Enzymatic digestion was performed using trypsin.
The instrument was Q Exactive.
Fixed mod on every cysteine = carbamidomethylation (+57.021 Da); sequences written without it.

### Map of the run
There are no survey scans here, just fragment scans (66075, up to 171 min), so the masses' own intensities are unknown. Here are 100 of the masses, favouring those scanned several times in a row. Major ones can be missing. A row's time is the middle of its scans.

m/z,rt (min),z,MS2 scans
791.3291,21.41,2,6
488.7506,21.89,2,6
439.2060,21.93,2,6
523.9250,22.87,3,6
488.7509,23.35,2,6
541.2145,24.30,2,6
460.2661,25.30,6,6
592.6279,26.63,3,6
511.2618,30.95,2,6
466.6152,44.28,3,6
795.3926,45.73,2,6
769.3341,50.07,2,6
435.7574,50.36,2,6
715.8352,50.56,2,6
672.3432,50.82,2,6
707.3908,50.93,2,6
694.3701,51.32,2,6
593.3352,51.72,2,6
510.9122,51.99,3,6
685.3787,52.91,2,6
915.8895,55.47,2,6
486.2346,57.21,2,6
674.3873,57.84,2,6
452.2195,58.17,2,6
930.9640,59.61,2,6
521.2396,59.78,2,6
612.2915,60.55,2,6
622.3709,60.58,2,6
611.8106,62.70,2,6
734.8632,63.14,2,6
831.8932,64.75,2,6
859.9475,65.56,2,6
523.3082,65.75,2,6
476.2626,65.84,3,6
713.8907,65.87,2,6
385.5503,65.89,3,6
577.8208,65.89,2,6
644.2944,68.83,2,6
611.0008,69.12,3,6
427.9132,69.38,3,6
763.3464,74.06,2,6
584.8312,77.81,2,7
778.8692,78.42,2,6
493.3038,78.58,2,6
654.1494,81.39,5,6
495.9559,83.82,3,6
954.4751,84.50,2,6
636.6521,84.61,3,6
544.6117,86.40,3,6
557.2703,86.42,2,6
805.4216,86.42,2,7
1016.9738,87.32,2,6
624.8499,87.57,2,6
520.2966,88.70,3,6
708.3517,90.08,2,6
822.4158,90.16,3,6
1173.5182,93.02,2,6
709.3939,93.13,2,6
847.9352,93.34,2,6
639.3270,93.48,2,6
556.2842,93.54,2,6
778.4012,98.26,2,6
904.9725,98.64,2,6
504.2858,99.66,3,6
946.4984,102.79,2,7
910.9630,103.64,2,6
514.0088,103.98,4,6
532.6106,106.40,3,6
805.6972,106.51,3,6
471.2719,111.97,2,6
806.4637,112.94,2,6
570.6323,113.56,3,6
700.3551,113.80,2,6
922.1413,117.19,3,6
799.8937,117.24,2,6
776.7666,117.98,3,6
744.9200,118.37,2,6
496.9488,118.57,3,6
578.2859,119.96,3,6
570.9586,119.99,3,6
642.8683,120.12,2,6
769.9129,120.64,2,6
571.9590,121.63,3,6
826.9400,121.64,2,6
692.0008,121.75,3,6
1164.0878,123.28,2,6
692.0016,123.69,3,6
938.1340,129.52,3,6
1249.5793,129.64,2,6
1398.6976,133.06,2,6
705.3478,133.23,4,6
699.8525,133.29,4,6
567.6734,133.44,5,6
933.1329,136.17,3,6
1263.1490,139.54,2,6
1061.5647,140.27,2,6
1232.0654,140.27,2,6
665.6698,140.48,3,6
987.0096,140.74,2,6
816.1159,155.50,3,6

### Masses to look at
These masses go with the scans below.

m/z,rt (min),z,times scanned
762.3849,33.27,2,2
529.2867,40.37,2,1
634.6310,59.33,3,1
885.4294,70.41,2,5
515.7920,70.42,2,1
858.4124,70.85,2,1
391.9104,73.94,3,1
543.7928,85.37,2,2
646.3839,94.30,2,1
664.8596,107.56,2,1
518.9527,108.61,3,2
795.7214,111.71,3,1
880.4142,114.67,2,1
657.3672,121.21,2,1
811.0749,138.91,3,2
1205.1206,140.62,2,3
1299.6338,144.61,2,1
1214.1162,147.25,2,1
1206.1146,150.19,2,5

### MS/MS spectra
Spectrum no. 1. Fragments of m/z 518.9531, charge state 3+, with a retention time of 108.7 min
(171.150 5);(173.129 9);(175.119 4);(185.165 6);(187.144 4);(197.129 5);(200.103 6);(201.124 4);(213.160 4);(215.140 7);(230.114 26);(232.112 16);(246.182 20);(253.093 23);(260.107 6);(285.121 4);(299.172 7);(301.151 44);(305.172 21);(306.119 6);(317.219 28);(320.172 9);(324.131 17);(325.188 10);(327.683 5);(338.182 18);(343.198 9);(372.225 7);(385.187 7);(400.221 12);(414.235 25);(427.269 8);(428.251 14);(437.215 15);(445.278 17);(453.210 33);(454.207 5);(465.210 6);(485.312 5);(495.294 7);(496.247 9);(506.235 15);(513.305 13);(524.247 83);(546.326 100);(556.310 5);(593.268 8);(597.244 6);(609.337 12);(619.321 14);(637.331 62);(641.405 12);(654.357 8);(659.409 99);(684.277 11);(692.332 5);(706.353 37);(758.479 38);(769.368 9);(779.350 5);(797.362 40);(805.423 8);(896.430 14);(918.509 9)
Candidate: unassigned

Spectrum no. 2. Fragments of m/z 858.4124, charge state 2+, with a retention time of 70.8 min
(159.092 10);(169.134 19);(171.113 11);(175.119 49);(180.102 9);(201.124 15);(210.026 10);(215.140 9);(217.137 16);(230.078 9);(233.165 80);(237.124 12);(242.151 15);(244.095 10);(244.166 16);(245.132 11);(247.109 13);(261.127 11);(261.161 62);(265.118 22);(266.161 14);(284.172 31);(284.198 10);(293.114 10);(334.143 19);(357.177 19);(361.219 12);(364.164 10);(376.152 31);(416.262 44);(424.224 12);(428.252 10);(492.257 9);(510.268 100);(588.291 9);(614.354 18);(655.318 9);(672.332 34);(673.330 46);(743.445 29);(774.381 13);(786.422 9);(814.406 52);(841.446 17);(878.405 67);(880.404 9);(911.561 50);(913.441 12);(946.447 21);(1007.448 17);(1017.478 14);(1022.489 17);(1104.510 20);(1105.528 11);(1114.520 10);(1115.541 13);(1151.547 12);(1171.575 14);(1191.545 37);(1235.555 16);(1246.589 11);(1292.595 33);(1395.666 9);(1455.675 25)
Candidate: FLYTSSACIYPEHK
Match confidence: 0.99
Runners-up: none found
Ion assignments:
510.27: y4
233.17: a2
261.16: b2
673.33: y5
1191.55: y10
1292.60: y11
284.17: y2
1455.68: y12
946.45: y7
1104.51: y9
1017.48: y8
266.16: y2-18
424.22: b3
364.16: int PEH
655.32: y5-18
492.26: y4-18
786.42: y6

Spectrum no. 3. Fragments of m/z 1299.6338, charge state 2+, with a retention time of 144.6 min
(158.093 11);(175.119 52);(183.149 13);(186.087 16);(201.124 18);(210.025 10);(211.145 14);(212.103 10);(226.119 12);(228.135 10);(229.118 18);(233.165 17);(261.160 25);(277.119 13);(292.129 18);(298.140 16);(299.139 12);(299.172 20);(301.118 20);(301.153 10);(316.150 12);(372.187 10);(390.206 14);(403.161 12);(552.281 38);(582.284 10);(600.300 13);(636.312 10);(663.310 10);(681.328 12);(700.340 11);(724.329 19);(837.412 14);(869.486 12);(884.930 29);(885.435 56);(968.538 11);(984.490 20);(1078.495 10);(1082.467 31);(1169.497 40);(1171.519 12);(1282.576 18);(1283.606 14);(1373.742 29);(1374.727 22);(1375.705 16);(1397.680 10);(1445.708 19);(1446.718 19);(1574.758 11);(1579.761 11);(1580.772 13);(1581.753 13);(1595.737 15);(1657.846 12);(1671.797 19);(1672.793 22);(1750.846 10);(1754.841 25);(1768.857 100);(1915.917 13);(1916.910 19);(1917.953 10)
Candidate: no confident match

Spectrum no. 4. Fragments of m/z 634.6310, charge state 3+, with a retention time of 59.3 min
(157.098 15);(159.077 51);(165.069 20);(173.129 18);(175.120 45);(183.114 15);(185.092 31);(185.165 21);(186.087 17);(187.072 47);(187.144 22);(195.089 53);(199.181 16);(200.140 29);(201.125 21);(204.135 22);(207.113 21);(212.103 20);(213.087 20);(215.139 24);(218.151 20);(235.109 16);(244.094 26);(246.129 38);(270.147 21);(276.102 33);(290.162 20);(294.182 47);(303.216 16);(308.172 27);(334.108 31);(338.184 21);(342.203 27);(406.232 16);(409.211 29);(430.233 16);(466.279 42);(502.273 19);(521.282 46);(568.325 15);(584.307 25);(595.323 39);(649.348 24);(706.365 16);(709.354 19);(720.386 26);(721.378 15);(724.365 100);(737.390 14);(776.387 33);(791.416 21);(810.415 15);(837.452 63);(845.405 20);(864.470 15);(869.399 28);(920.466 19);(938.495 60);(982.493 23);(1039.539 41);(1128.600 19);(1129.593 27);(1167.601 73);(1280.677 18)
Candidate: GEM[+15.9949]QCIGATTLEEYRK
Match confidence: 0.99
Runners-up: none found
Ion assignments:
724.37: y5
1167.60: y10
837.45: y6
938.50: y7
159.08: a2
187.07: b2
466.28: y3
1039.54: y8
595.32: y4
776.39: y13-17^2
334.11: b3
869.40: b15-18^2
584.31: y10^2
1280.68: y11
303.22: y2
706.37: y5-18

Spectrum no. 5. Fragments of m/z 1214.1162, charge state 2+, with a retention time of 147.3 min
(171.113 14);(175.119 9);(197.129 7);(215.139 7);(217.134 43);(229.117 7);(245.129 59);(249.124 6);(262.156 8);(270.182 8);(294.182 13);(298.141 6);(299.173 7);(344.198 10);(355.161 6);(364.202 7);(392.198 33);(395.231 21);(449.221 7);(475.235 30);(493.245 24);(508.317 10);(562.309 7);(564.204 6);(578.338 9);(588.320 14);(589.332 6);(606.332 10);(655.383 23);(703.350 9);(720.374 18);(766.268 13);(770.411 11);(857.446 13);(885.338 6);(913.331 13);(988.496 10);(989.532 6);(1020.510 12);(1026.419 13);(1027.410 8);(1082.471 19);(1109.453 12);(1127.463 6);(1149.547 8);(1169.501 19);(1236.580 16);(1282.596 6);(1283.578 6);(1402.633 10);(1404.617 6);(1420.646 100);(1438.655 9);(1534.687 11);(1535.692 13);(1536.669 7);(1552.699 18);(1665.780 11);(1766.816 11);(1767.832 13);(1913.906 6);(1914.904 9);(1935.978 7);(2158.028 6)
Candidate: GLVPFFTLNW[+15.9949]SEYSDFLTFK
Match confidence: 0.90
Runners-up: none found
Ion assignments:
1420.65: y11-18
392.20: int PFF
493.25: int PFFT
655.38: y5
395.23: y3
1552.70: y12
720.37: int PFFTLN
1236.58: y10
171.11: b2
857.45: y7
294.18: y2
1535.69: y12-18 M+1
1767.83: y14 M+1
1020.51: y8
770.41: y6
1534.69: y12-18
1766.82: y14
1665.78: y13
606.33: int PFFTL
508.32: y4
344.20: int VPF
1438.66: y11
1914.90: y15 M+1
270.18: b3
1149.55: y9
1913.91: y15
2158.03: y17

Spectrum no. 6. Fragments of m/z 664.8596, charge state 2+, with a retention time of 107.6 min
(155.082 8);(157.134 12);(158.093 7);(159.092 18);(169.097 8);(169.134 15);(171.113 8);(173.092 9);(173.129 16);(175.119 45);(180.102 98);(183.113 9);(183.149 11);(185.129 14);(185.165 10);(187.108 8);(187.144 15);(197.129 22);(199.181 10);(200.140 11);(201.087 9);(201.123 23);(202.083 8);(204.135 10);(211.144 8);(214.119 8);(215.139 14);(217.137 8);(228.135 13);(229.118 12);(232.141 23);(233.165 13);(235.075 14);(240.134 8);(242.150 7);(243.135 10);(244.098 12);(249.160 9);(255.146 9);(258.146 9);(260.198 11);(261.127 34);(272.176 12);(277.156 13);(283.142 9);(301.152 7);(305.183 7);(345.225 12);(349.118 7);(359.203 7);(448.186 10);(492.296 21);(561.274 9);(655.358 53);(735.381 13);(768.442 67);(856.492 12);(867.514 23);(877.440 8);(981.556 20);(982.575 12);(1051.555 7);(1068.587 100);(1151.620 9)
Candidate: IM[+15.9949]SNVLYFIGR
Match confidence: 0.99
Runners-up: none found
Ion assignments:
1068.59: y9
768.44: y6
655.36: y5
175.12: y1
261.13: b2
867.51: y7
232.14: y2
197.13: b2-64
492.30: y4
981.56: y8
345.23: y3
448.19: int M[+15.9949]SNV
283.14: int SNV-18
1151.62: y10-64
561.27: b5
158.09: y1-17
301.15: int SNV
349.12: int M[+15.9949]SN
1051.56: y9-17

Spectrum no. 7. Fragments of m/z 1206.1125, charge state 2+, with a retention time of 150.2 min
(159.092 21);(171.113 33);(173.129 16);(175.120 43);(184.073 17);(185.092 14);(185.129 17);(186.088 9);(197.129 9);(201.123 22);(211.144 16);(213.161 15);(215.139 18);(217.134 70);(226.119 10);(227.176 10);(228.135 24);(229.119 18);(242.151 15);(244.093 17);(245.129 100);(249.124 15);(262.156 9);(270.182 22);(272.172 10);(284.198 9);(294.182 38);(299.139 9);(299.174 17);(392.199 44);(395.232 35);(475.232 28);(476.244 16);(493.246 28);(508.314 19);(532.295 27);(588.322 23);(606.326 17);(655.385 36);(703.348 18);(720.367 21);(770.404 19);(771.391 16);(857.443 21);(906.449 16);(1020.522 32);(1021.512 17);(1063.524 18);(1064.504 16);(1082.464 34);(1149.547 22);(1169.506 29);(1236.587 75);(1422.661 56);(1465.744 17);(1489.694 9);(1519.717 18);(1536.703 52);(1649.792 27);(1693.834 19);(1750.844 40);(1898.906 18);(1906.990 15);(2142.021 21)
Compared with scan 5, this peptide measures about 16.01 Da lighter. Shared peaks include that scan's y2, y3, y4, y5, y6, y7, y9 and y10. Shifted by that mass: that scan's y11 to 1422.66, y12 to 1536.70, y13 to 1649.79, y14 to 1750.84, y17 to 2142.02.
Candidate: GLVPFFTLNWSEYSDFLTFK
Match confidence: 0.98
Runners-up: none found
Ion assignments:
1236.59: y10
1422.66: y11
1536.70: y12
392.20: int PFF
1750.84: y14
294.18: y2
655.39: y5
395.23: y3
171.11: b2
493.25: int PFFT
1649.79: y13
1149.55: y9
270.18: b3
2142.02: y17
159.09: Imm-W
857.44: y7
770.40: y6
508.31: y4
606.33: int PFFTL

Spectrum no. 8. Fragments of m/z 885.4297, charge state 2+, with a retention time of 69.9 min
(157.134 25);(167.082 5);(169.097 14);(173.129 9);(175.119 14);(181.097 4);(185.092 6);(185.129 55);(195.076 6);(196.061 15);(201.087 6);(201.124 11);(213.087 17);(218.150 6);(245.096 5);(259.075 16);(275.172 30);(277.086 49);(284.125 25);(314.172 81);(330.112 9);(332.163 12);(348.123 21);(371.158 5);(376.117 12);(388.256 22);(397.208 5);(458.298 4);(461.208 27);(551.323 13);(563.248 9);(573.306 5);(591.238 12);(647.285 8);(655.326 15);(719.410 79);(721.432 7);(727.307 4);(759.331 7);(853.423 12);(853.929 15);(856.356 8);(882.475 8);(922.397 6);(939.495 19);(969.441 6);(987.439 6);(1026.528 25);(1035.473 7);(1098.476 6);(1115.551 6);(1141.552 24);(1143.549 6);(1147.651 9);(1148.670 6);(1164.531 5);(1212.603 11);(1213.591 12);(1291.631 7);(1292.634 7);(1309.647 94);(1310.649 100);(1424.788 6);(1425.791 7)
Candidate: LAEM[+15.9949]PADSGYPAYLGAK
Match confidence: 0.99
Runners-up: none found
Ion assignments:
1310.65: y13 M+1
1309.65: y13
314.17: b3
719.41: y7
185.13: b2
277.09: int EM[+15.9949]
275.17: y3
461.21: b4
157.13: a2
284.13: int PAD
1026.53: y10
1141.55: y11
388.26: y4
348.12: int AEM[+15.9949]
939.50: y9
259.08: int EM[+15.9949]-18
853.93: p-64^2 M+1
655.33: y13^2
169.10: int PA
551.32: y5
591.24: int PADSGY
332.16: int YPA
853.42: p-64^2
1212.60: y12
201.12: y2-17
330.11: int AEM[+15.9949]-18
882.48: y8
1292.63: y13-18 M+1
1291.63: y13-18
201.09: int AE
218.15: y2
987.44: b10-64
397.21: b4-64
371.16: int PADS
245.10: int M[+15.9949]P
573.31: int PAYLGA

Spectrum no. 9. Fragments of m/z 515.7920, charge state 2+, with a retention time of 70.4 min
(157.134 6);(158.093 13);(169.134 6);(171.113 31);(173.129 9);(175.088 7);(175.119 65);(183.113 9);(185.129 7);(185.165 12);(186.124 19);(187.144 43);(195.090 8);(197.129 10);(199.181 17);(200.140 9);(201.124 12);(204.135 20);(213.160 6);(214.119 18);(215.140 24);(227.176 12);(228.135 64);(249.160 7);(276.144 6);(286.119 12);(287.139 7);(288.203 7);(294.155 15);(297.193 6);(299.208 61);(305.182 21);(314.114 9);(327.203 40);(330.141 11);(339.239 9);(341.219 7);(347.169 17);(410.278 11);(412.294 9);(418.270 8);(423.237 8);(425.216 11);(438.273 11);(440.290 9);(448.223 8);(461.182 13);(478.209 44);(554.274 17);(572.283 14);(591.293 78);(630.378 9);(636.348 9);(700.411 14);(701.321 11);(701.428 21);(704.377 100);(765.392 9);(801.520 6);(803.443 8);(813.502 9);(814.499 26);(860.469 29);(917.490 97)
Candidate: IGGVIIMGDR
Match confidence: 0.99
Runners-up: none found
Ion assignments:
704.38: y6
917.49: y9
591.29: y5
175.12: y1
228.14: b3
299.21: a4
478.21: y4
327.20: b4
171.11: b2
860.47: y8
214.12: int GGV
199.18: int II-28
347.17: y3
461.18: y4-17
158.09: y1-17
185.17: int VI-28
227.18: int II
330.14: y3-17
412.29: a5
200.14: a3
440.29: b5
803.44: y7
213.16: int VI

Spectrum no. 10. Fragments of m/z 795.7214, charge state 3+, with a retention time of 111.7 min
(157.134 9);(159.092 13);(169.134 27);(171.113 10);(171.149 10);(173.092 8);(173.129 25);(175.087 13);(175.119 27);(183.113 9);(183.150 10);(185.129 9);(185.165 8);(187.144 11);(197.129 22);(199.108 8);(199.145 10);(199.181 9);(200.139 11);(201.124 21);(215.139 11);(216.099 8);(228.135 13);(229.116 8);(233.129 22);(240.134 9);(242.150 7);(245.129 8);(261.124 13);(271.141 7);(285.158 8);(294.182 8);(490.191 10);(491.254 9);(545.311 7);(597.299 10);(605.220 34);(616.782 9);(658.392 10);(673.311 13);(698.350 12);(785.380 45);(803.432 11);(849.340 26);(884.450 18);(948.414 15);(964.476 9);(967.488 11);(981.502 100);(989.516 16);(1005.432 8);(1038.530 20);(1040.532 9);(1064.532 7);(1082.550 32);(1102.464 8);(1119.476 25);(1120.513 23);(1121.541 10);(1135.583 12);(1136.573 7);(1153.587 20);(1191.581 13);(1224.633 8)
Candidate: PYNDDPFVGNLATPVSTSSFTR
Match confidence: 0.99
Runners-up: none found
Ion assignments:
981.50: y9
785.38: y7
605.22: b5
1082.55: y10
169.13: int PV-28
175.12: y1
849.34: b7
1119.48: b10
233.13: a2
197.13: int PV
1153.59: y11
884.45: y8
948.41: b8
228.14: int NL
261.12: b2
1135.58: y11-18
698.35: y6
200.14: int NL-28
490.19: b4
597.30: y5
171.11: int TP-28
157.13: int LA-28
964.48: y9-17
185.13: int LA
491.25: y9^2
199.11: int TP
245.13: int PF
1005.43: b9
285.16: int GNL
173.09: int AT
271.14: int VGN
1064.53: y10-18

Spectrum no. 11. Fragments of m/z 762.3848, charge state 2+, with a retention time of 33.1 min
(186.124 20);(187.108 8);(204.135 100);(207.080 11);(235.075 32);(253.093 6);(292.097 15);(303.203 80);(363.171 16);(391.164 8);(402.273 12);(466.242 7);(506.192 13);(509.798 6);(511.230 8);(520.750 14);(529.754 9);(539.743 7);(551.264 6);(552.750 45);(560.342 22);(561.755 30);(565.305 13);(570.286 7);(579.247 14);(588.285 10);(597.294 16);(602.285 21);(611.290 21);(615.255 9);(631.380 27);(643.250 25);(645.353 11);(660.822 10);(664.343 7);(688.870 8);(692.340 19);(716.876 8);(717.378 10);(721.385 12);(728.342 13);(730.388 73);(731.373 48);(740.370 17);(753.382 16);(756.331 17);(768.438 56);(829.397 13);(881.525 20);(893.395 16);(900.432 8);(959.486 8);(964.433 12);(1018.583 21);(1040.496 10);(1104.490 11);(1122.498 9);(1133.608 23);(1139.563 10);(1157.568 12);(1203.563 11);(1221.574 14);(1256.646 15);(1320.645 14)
Candidate: M[+31.9898]AGVDHIHAGTVVGK
Match confidence: 0.85
Runners-up: none found
Ion assignments:
204.14: y2
303.20: y3
768.44: y8
552.75: b11-18^2
235.08: b2
561.76: b11^2
631.38: y7
643.25: b6
1133.61: y11
560.34: y6
602.29: b12-18^2
611.29: b12^2
1018.58: y10
881.53: y9
186.12: y2-18
756.33: b7
363.17: a4
893.40: b8
753.38: p-18^2
292.10: b3
1320.65: b13
1221.57: b12
728.34: a7
506.19: b5
964.43: b9
402.27: y4
207.08: a2
645.35: y13^2
1104.49: b11-18
1203.56: b12-18
660.82: b13^2
615.26: a6
1122.50: b11
391.16: b4
187.11: y2-17
511.23: b10^2
509.80: y10^2
253.09: int DH

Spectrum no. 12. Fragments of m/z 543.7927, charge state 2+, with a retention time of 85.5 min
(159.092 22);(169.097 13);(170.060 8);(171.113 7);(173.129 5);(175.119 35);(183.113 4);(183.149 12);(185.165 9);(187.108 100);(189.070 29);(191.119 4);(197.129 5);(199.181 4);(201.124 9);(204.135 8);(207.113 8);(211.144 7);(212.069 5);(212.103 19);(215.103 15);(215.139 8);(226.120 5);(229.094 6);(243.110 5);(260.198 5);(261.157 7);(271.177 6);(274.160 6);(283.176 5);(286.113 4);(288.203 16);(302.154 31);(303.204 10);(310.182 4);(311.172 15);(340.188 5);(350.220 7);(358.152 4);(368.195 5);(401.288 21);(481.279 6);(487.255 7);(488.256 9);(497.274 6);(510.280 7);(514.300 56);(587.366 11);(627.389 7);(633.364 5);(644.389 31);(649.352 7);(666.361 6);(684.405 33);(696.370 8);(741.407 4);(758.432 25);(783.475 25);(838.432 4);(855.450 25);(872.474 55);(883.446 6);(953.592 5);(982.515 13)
Candidate: DVNNGWLIR
Match confidence: 0.99
Runners-up: none found
Ion assignments:
187.11: a2
872.47: y7
175.12: y1
644.39: y5
855.45: y7-17
758.43: y6
159.09: Imm-W
401.29: y3
288.20: y2
215.10: b2
587.37: y4
229.09: int NN
271.18: y2-17
741.41: y6-17
358.15: int NGW
286.11: int NNG

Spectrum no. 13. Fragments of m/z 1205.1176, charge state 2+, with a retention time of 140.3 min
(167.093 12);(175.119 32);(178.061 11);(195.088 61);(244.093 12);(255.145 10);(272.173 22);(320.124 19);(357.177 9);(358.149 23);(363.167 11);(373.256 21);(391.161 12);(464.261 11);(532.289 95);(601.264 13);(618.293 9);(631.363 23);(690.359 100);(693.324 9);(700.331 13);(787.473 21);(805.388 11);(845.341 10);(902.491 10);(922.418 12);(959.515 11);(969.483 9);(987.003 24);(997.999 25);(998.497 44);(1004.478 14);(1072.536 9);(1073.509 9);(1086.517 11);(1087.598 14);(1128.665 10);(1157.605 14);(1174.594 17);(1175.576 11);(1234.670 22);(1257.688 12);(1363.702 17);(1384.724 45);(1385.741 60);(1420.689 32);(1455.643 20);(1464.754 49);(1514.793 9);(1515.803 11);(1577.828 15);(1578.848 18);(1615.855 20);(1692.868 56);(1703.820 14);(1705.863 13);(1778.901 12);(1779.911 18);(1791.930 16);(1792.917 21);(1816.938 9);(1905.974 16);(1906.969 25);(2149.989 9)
Candidate: FDGALNVDITEFQTNLVPYPR
Match confidence: 0.75
Runners-up: FDGAINVDITEFQTNLVPYPR (confidence 0.20)
Leucine and isoleucine cannot be told apart here.
Ion assignments (best match):
532.29: y4
1692.87: y14
1464.75: y12
175.12: y1
1906.97: y16 M+1
631.36: y5
272.17: y2
1234.67: y10
320.12: b3
1363.70: y11
1791.93: y15
1905.97: y16
1577.83: y13
1087.60: y9
700.33: b7-17
601.26: b6-17
391.16: b4
244.09: int DGA
1175.58: b11
363.17: a4
255.15: y2-17
618.29: b6
357.18: int DGAL

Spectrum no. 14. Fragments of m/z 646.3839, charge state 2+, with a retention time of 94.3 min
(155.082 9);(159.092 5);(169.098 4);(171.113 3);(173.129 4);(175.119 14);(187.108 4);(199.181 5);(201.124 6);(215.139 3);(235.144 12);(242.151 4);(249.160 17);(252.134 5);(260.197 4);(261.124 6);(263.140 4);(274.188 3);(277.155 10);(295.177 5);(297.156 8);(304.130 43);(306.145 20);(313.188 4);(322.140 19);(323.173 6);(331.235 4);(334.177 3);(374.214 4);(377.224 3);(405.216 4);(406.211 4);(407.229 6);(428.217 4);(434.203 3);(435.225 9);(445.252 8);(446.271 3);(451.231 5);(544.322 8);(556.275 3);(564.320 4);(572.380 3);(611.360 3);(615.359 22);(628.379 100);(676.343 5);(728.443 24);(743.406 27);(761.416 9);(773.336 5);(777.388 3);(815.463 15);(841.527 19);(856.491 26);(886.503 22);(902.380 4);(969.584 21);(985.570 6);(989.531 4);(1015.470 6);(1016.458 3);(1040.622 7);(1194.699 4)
Candidate: PGPAQLLAVAGAAR
Match confidence: 0.99
Runners-up: none found
Ion assignments:
728.44: y8
615.36: y7
969.58: y10
841.53: y9
175.12: y1
155.08: b2
445.25: y5
544.32: y6
297.16: int PAQ
1040.62: y11
323.17: b4
451.23: b5
252.13: b3
295.18: a4
1194.70: y13
313.19: int AQL
564.32: b6
374.21: y4
242.15: int AVA
434.20: b5-17

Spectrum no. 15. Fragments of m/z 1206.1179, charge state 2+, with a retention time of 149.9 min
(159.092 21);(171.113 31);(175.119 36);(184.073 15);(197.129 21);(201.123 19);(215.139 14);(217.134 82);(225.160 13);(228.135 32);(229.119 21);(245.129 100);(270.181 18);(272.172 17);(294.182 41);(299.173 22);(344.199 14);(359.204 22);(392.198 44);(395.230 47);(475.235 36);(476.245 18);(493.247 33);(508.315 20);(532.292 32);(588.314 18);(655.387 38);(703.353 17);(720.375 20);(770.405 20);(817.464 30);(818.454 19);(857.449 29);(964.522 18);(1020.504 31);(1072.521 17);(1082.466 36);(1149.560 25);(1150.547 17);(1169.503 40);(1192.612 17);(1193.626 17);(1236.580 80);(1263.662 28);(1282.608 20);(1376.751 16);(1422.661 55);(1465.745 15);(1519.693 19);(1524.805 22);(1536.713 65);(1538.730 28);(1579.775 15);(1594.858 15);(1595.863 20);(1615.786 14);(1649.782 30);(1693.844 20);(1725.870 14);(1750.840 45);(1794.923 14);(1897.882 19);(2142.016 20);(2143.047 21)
The same precursor as scan 7 and at about the same time. Recurring here: that scan's y7, y9, y10, y11, y12, y13, y14 and y17.
Candidate: GLVPFFTLNWSEYSDFLTFK
Match confidence: 0.99
Runners-up: none found
Ion assignments:
1236.58: y10
1536.71: y12
1422.66: y11
395.23: y3
1750.84: y14
392.20: int PFF
294.18: y2
655.39: y5
493.25: int PFFT
171.11: b2
1020.50: y8
1649.78: y13
857.45: y7
1149.56: y9
159.09: Imm-W
508.32: y4
770.41: y6
720.38: int PFFTLN
2142.02: y17
1519.69: y12-17
1897.88: y15
270.18: b3
344.20: int VPF

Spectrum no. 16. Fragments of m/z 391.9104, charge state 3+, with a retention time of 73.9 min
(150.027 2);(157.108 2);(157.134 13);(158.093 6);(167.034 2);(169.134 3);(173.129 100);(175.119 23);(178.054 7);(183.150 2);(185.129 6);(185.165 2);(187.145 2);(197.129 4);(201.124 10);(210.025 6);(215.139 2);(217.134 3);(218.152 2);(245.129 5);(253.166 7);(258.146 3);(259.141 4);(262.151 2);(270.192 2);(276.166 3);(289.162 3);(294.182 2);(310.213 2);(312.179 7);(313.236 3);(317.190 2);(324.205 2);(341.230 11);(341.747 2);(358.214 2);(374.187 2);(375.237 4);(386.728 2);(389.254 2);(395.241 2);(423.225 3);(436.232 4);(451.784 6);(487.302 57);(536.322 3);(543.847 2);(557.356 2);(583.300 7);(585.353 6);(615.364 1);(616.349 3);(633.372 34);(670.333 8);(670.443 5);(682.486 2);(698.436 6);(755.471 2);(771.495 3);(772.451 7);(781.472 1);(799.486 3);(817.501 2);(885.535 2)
Candidate: SIAIRPFITR
Match confidence: 0.99
Runners-up: none found
Ion assignments:
173.13: a2
487.30: y8^2
633.37: y5
175.12: y1
157.13: int IA-28
341.23: int AIR
201.12: b2
772.45: y6-17
451.78: y7^2
185.13: int IA
158.09: y1-17
245.13: int PF
259.14: y2-17
197.13: int IT-18
616.35: y5-17
217.13: int PF-28
536.32: y4
276.17: y2
317.19: y5^2
389.25: y3
187.15: int IT-28
157.11: y1-18
543.85: y9^2
386.73: y6-17^2
395.24: y6^2
885.54: y7-17
215.14: int IT
270.19: int IR
358.21: int PFI
615.36: y5-18

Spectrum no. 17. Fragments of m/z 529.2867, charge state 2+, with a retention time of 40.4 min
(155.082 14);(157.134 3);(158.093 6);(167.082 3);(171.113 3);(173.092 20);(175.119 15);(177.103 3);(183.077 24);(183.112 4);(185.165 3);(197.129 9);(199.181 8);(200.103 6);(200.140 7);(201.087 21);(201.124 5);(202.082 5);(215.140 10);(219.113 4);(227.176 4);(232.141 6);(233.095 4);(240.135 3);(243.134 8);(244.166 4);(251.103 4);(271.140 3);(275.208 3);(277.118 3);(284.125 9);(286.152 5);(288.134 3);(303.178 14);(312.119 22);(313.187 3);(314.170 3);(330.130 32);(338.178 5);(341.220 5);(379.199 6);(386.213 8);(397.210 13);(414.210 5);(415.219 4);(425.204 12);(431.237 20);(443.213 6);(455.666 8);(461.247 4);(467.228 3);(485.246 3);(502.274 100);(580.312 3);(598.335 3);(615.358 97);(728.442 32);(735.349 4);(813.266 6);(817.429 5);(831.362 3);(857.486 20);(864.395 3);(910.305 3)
Candidate: EAEIIAQAGR
Match confidence: 0.99
Runners-up: none found
Ion assignments:
502.27: y5
615.36: y6
330.13: b3
728.44: y7
183.08: b2-18
312.12: b3-18
201.09: b2
431.24: y4
173.09: a2
857.49: y8
175.12: y1
303.18: y3
425.20: b4-18
215.14: int EI-28
243.13: int EI
199.18: int II-28
158.09: y1-17
200.10: int AQ
443.21: b4
232.14: y2
286.15: y3-17
414.21: y4-17
415.22: a4
227.18: int II
271.14: int AQA
314.17: int AEI
485.25: y5-17
598.34: y6-17
313.19: int IAQ

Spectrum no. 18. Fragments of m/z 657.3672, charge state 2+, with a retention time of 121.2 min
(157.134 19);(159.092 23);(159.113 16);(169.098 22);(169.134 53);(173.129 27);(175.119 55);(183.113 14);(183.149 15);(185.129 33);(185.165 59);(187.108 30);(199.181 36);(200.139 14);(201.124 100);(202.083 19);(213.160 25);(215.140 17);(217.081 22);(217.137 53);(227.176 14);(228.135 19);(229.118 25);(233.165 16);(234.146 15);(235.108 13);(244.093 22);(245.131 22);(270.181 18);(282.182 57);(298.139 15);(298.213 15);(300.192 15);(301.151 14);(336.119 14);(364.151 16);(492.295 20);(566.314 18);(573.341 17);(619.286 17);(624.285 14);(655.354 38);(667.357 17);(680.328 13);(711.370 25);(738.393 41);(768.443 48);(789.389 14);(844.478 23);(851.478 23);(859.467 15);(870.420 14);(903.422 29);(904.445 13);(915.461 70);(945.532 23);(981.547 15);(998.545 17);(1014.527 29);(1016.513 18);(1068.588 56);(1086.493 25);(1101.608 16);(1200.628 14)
Candidate: IMSNVLYFIGR picked at isotope +1
Match confidence: 0.99
Runners-up: none found
Ion assignments:
1068.59: y9
175.12: y1
217.14: a2
768.44: y6
655.35: y5
245.13: b2
492.30: y4
981.55: y8

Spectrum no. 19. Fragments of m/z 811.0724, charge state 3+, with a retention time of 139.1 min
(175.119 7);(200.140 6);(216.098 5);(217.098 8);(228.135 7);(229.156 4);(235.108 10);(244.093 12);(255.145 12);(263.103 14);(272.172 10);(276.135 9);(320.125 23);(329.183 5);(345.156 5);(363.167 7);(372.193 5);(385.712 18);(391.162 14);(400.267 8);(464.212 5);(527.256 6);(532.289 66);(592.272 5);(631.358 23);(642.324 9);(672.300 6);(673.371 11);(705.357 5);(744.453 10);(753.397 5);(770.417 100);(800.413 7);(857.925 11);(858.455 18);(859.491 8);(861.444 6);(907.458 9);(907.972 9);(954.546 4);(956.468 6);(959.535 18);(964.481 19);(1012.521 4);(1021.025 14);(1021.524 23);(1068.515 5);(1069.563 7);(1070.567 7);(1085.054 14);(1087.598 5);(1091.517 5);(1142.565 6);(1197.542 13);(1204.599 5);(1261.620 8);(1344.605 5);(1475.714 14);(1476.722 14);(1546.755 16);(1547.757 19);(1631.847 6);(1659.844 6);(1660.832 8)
Candidate: FDGAINVDITEFQTNLVPYPR and a sodium ion in place of a proton (+21.982 Da), position not fixed by the fragments
Match confidence: 0.45
Runners-up: FDGALNVDITEFQTNLVPYPR, carrying a sodium ion in place of a proton (+21.982 Da) at an undetermined site (confidence 0.45)
Leucine and isoleucine cannot be told apart here.
Ion assignments (best match):
532.29: y4
631.36: y5
320.13: b3
1021.52: y17^2 M+1
964.48: y16^2
959.54: y8
1021.03: y17^2
263.10: b2
1085.05: y19^2
391.16: b4
1197.54: b11
255.15: y2-17
244.09: int DGA
857.93: y14^2
235.11: a2
272.17: y2
276.14: int FQ
907.46: y15^2
363.17: a4
1070.57: y9-17
800.41: y13^2
228.14: int IN
175.12: y1
200.14: int IN-28
1142.57: y20^2
216.10: int TN
1344.61: b12
329.18: int TNL
1087.60: y9

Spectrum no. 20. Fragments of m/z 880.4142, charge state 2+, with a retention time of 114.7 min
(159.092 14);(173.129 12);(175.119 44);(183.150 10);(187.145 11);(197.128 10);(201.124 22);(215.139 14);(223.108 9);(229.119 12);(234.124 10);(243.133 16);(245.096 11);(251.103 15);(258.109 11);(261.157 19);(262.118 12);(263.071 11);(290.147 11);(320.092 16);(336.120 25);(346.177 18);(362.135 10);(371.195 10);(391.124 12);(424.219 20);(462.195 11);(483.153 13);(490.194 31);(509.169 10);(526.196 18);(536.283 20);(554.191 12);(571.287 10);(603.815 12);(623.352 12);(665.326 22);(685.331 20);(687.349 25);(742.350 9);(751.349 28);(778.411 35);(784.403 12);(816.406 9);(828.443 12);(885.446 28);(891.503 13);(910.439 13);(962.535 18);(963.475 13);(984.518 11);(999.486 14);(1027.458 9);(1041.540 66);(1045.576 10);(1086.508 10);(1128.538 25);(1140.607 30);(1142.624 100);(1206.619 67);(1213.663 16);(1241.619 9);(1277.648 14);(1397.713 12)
Candidate: YGDM[+15.9949]APM[+15.9949]AIIEFVDR
Match confidence: 0.99
Runners-up: none found
Ion assignments:
1142.62: y10-64
1206.62: y10
175.12: y1
778.41: y6
490.19: b5-64
336.12: b3
665.33: y5
536.28: y4
962.54: y8
526.20: a5
320.09: int GDM[+15.9949]
1213.66: y11-64
1277.65: y11
891.50: y7
483.15: b4
554.19: b5
603.82: y10^2
290.15: y2
1045.58: y9-64
Probably mixed in: YSIEQVGVTVNFYGGK, charge 2, m/z 880.96; its peaks: b2 251.10, y3 261.16, y4 424.22, y5 571.29, y6 685.33, y7 784.40, y8 885.45, y9 984.52, y10 1041.54, y11 1140.61, y13 1397.71

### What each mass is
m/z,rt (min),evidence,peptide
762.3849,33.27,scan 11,M[+31.9898]AGVDHIHAGTVVGK
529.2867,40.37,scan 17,EAEIIAQAGR
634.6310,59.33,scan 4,GEM[+15.9949]QCIGATTLEEYRK
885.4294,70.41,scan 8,LAEM[+15.9949]PADSGYPAYLGAK
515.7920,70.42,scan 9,IGGVIIMGDR
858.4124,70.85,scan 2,FLYTSSACIYPEHK
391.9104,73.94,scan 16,SIAIRPFITR
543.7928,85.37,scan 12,DVNNGWLIR
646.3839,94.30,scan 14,PGPAQLLAVAGAAR
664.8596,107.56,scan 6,IM[+15.9949]SNVLYFIGR
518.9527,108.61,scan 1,unlabelled
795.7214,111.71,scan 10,PYNDDPFVGNLATPVSTSSFTR
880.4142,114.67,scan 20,YGDM[+15.9949]APM[+15.9949]AIIEFVDR
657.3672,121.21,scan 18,IMSNVLYFIGR picked at isotope +1
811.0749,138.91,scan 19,FDGAINVDITEFQTNLVPYPR with a sodium ion in place of a proton (+21.982 Da) (unlocalised) (I or L uncertain)
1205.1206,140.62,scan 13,FDGALNVDITEFQTNLVPYPR (I or L uncertain)
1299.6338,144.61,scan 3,unlabelled
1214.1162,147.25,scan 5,GLVPFFTLNW[+15.9949]SEYSDFLTFK
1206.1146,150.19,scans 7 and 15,GLVPFFTLNWSEYSDFLTFK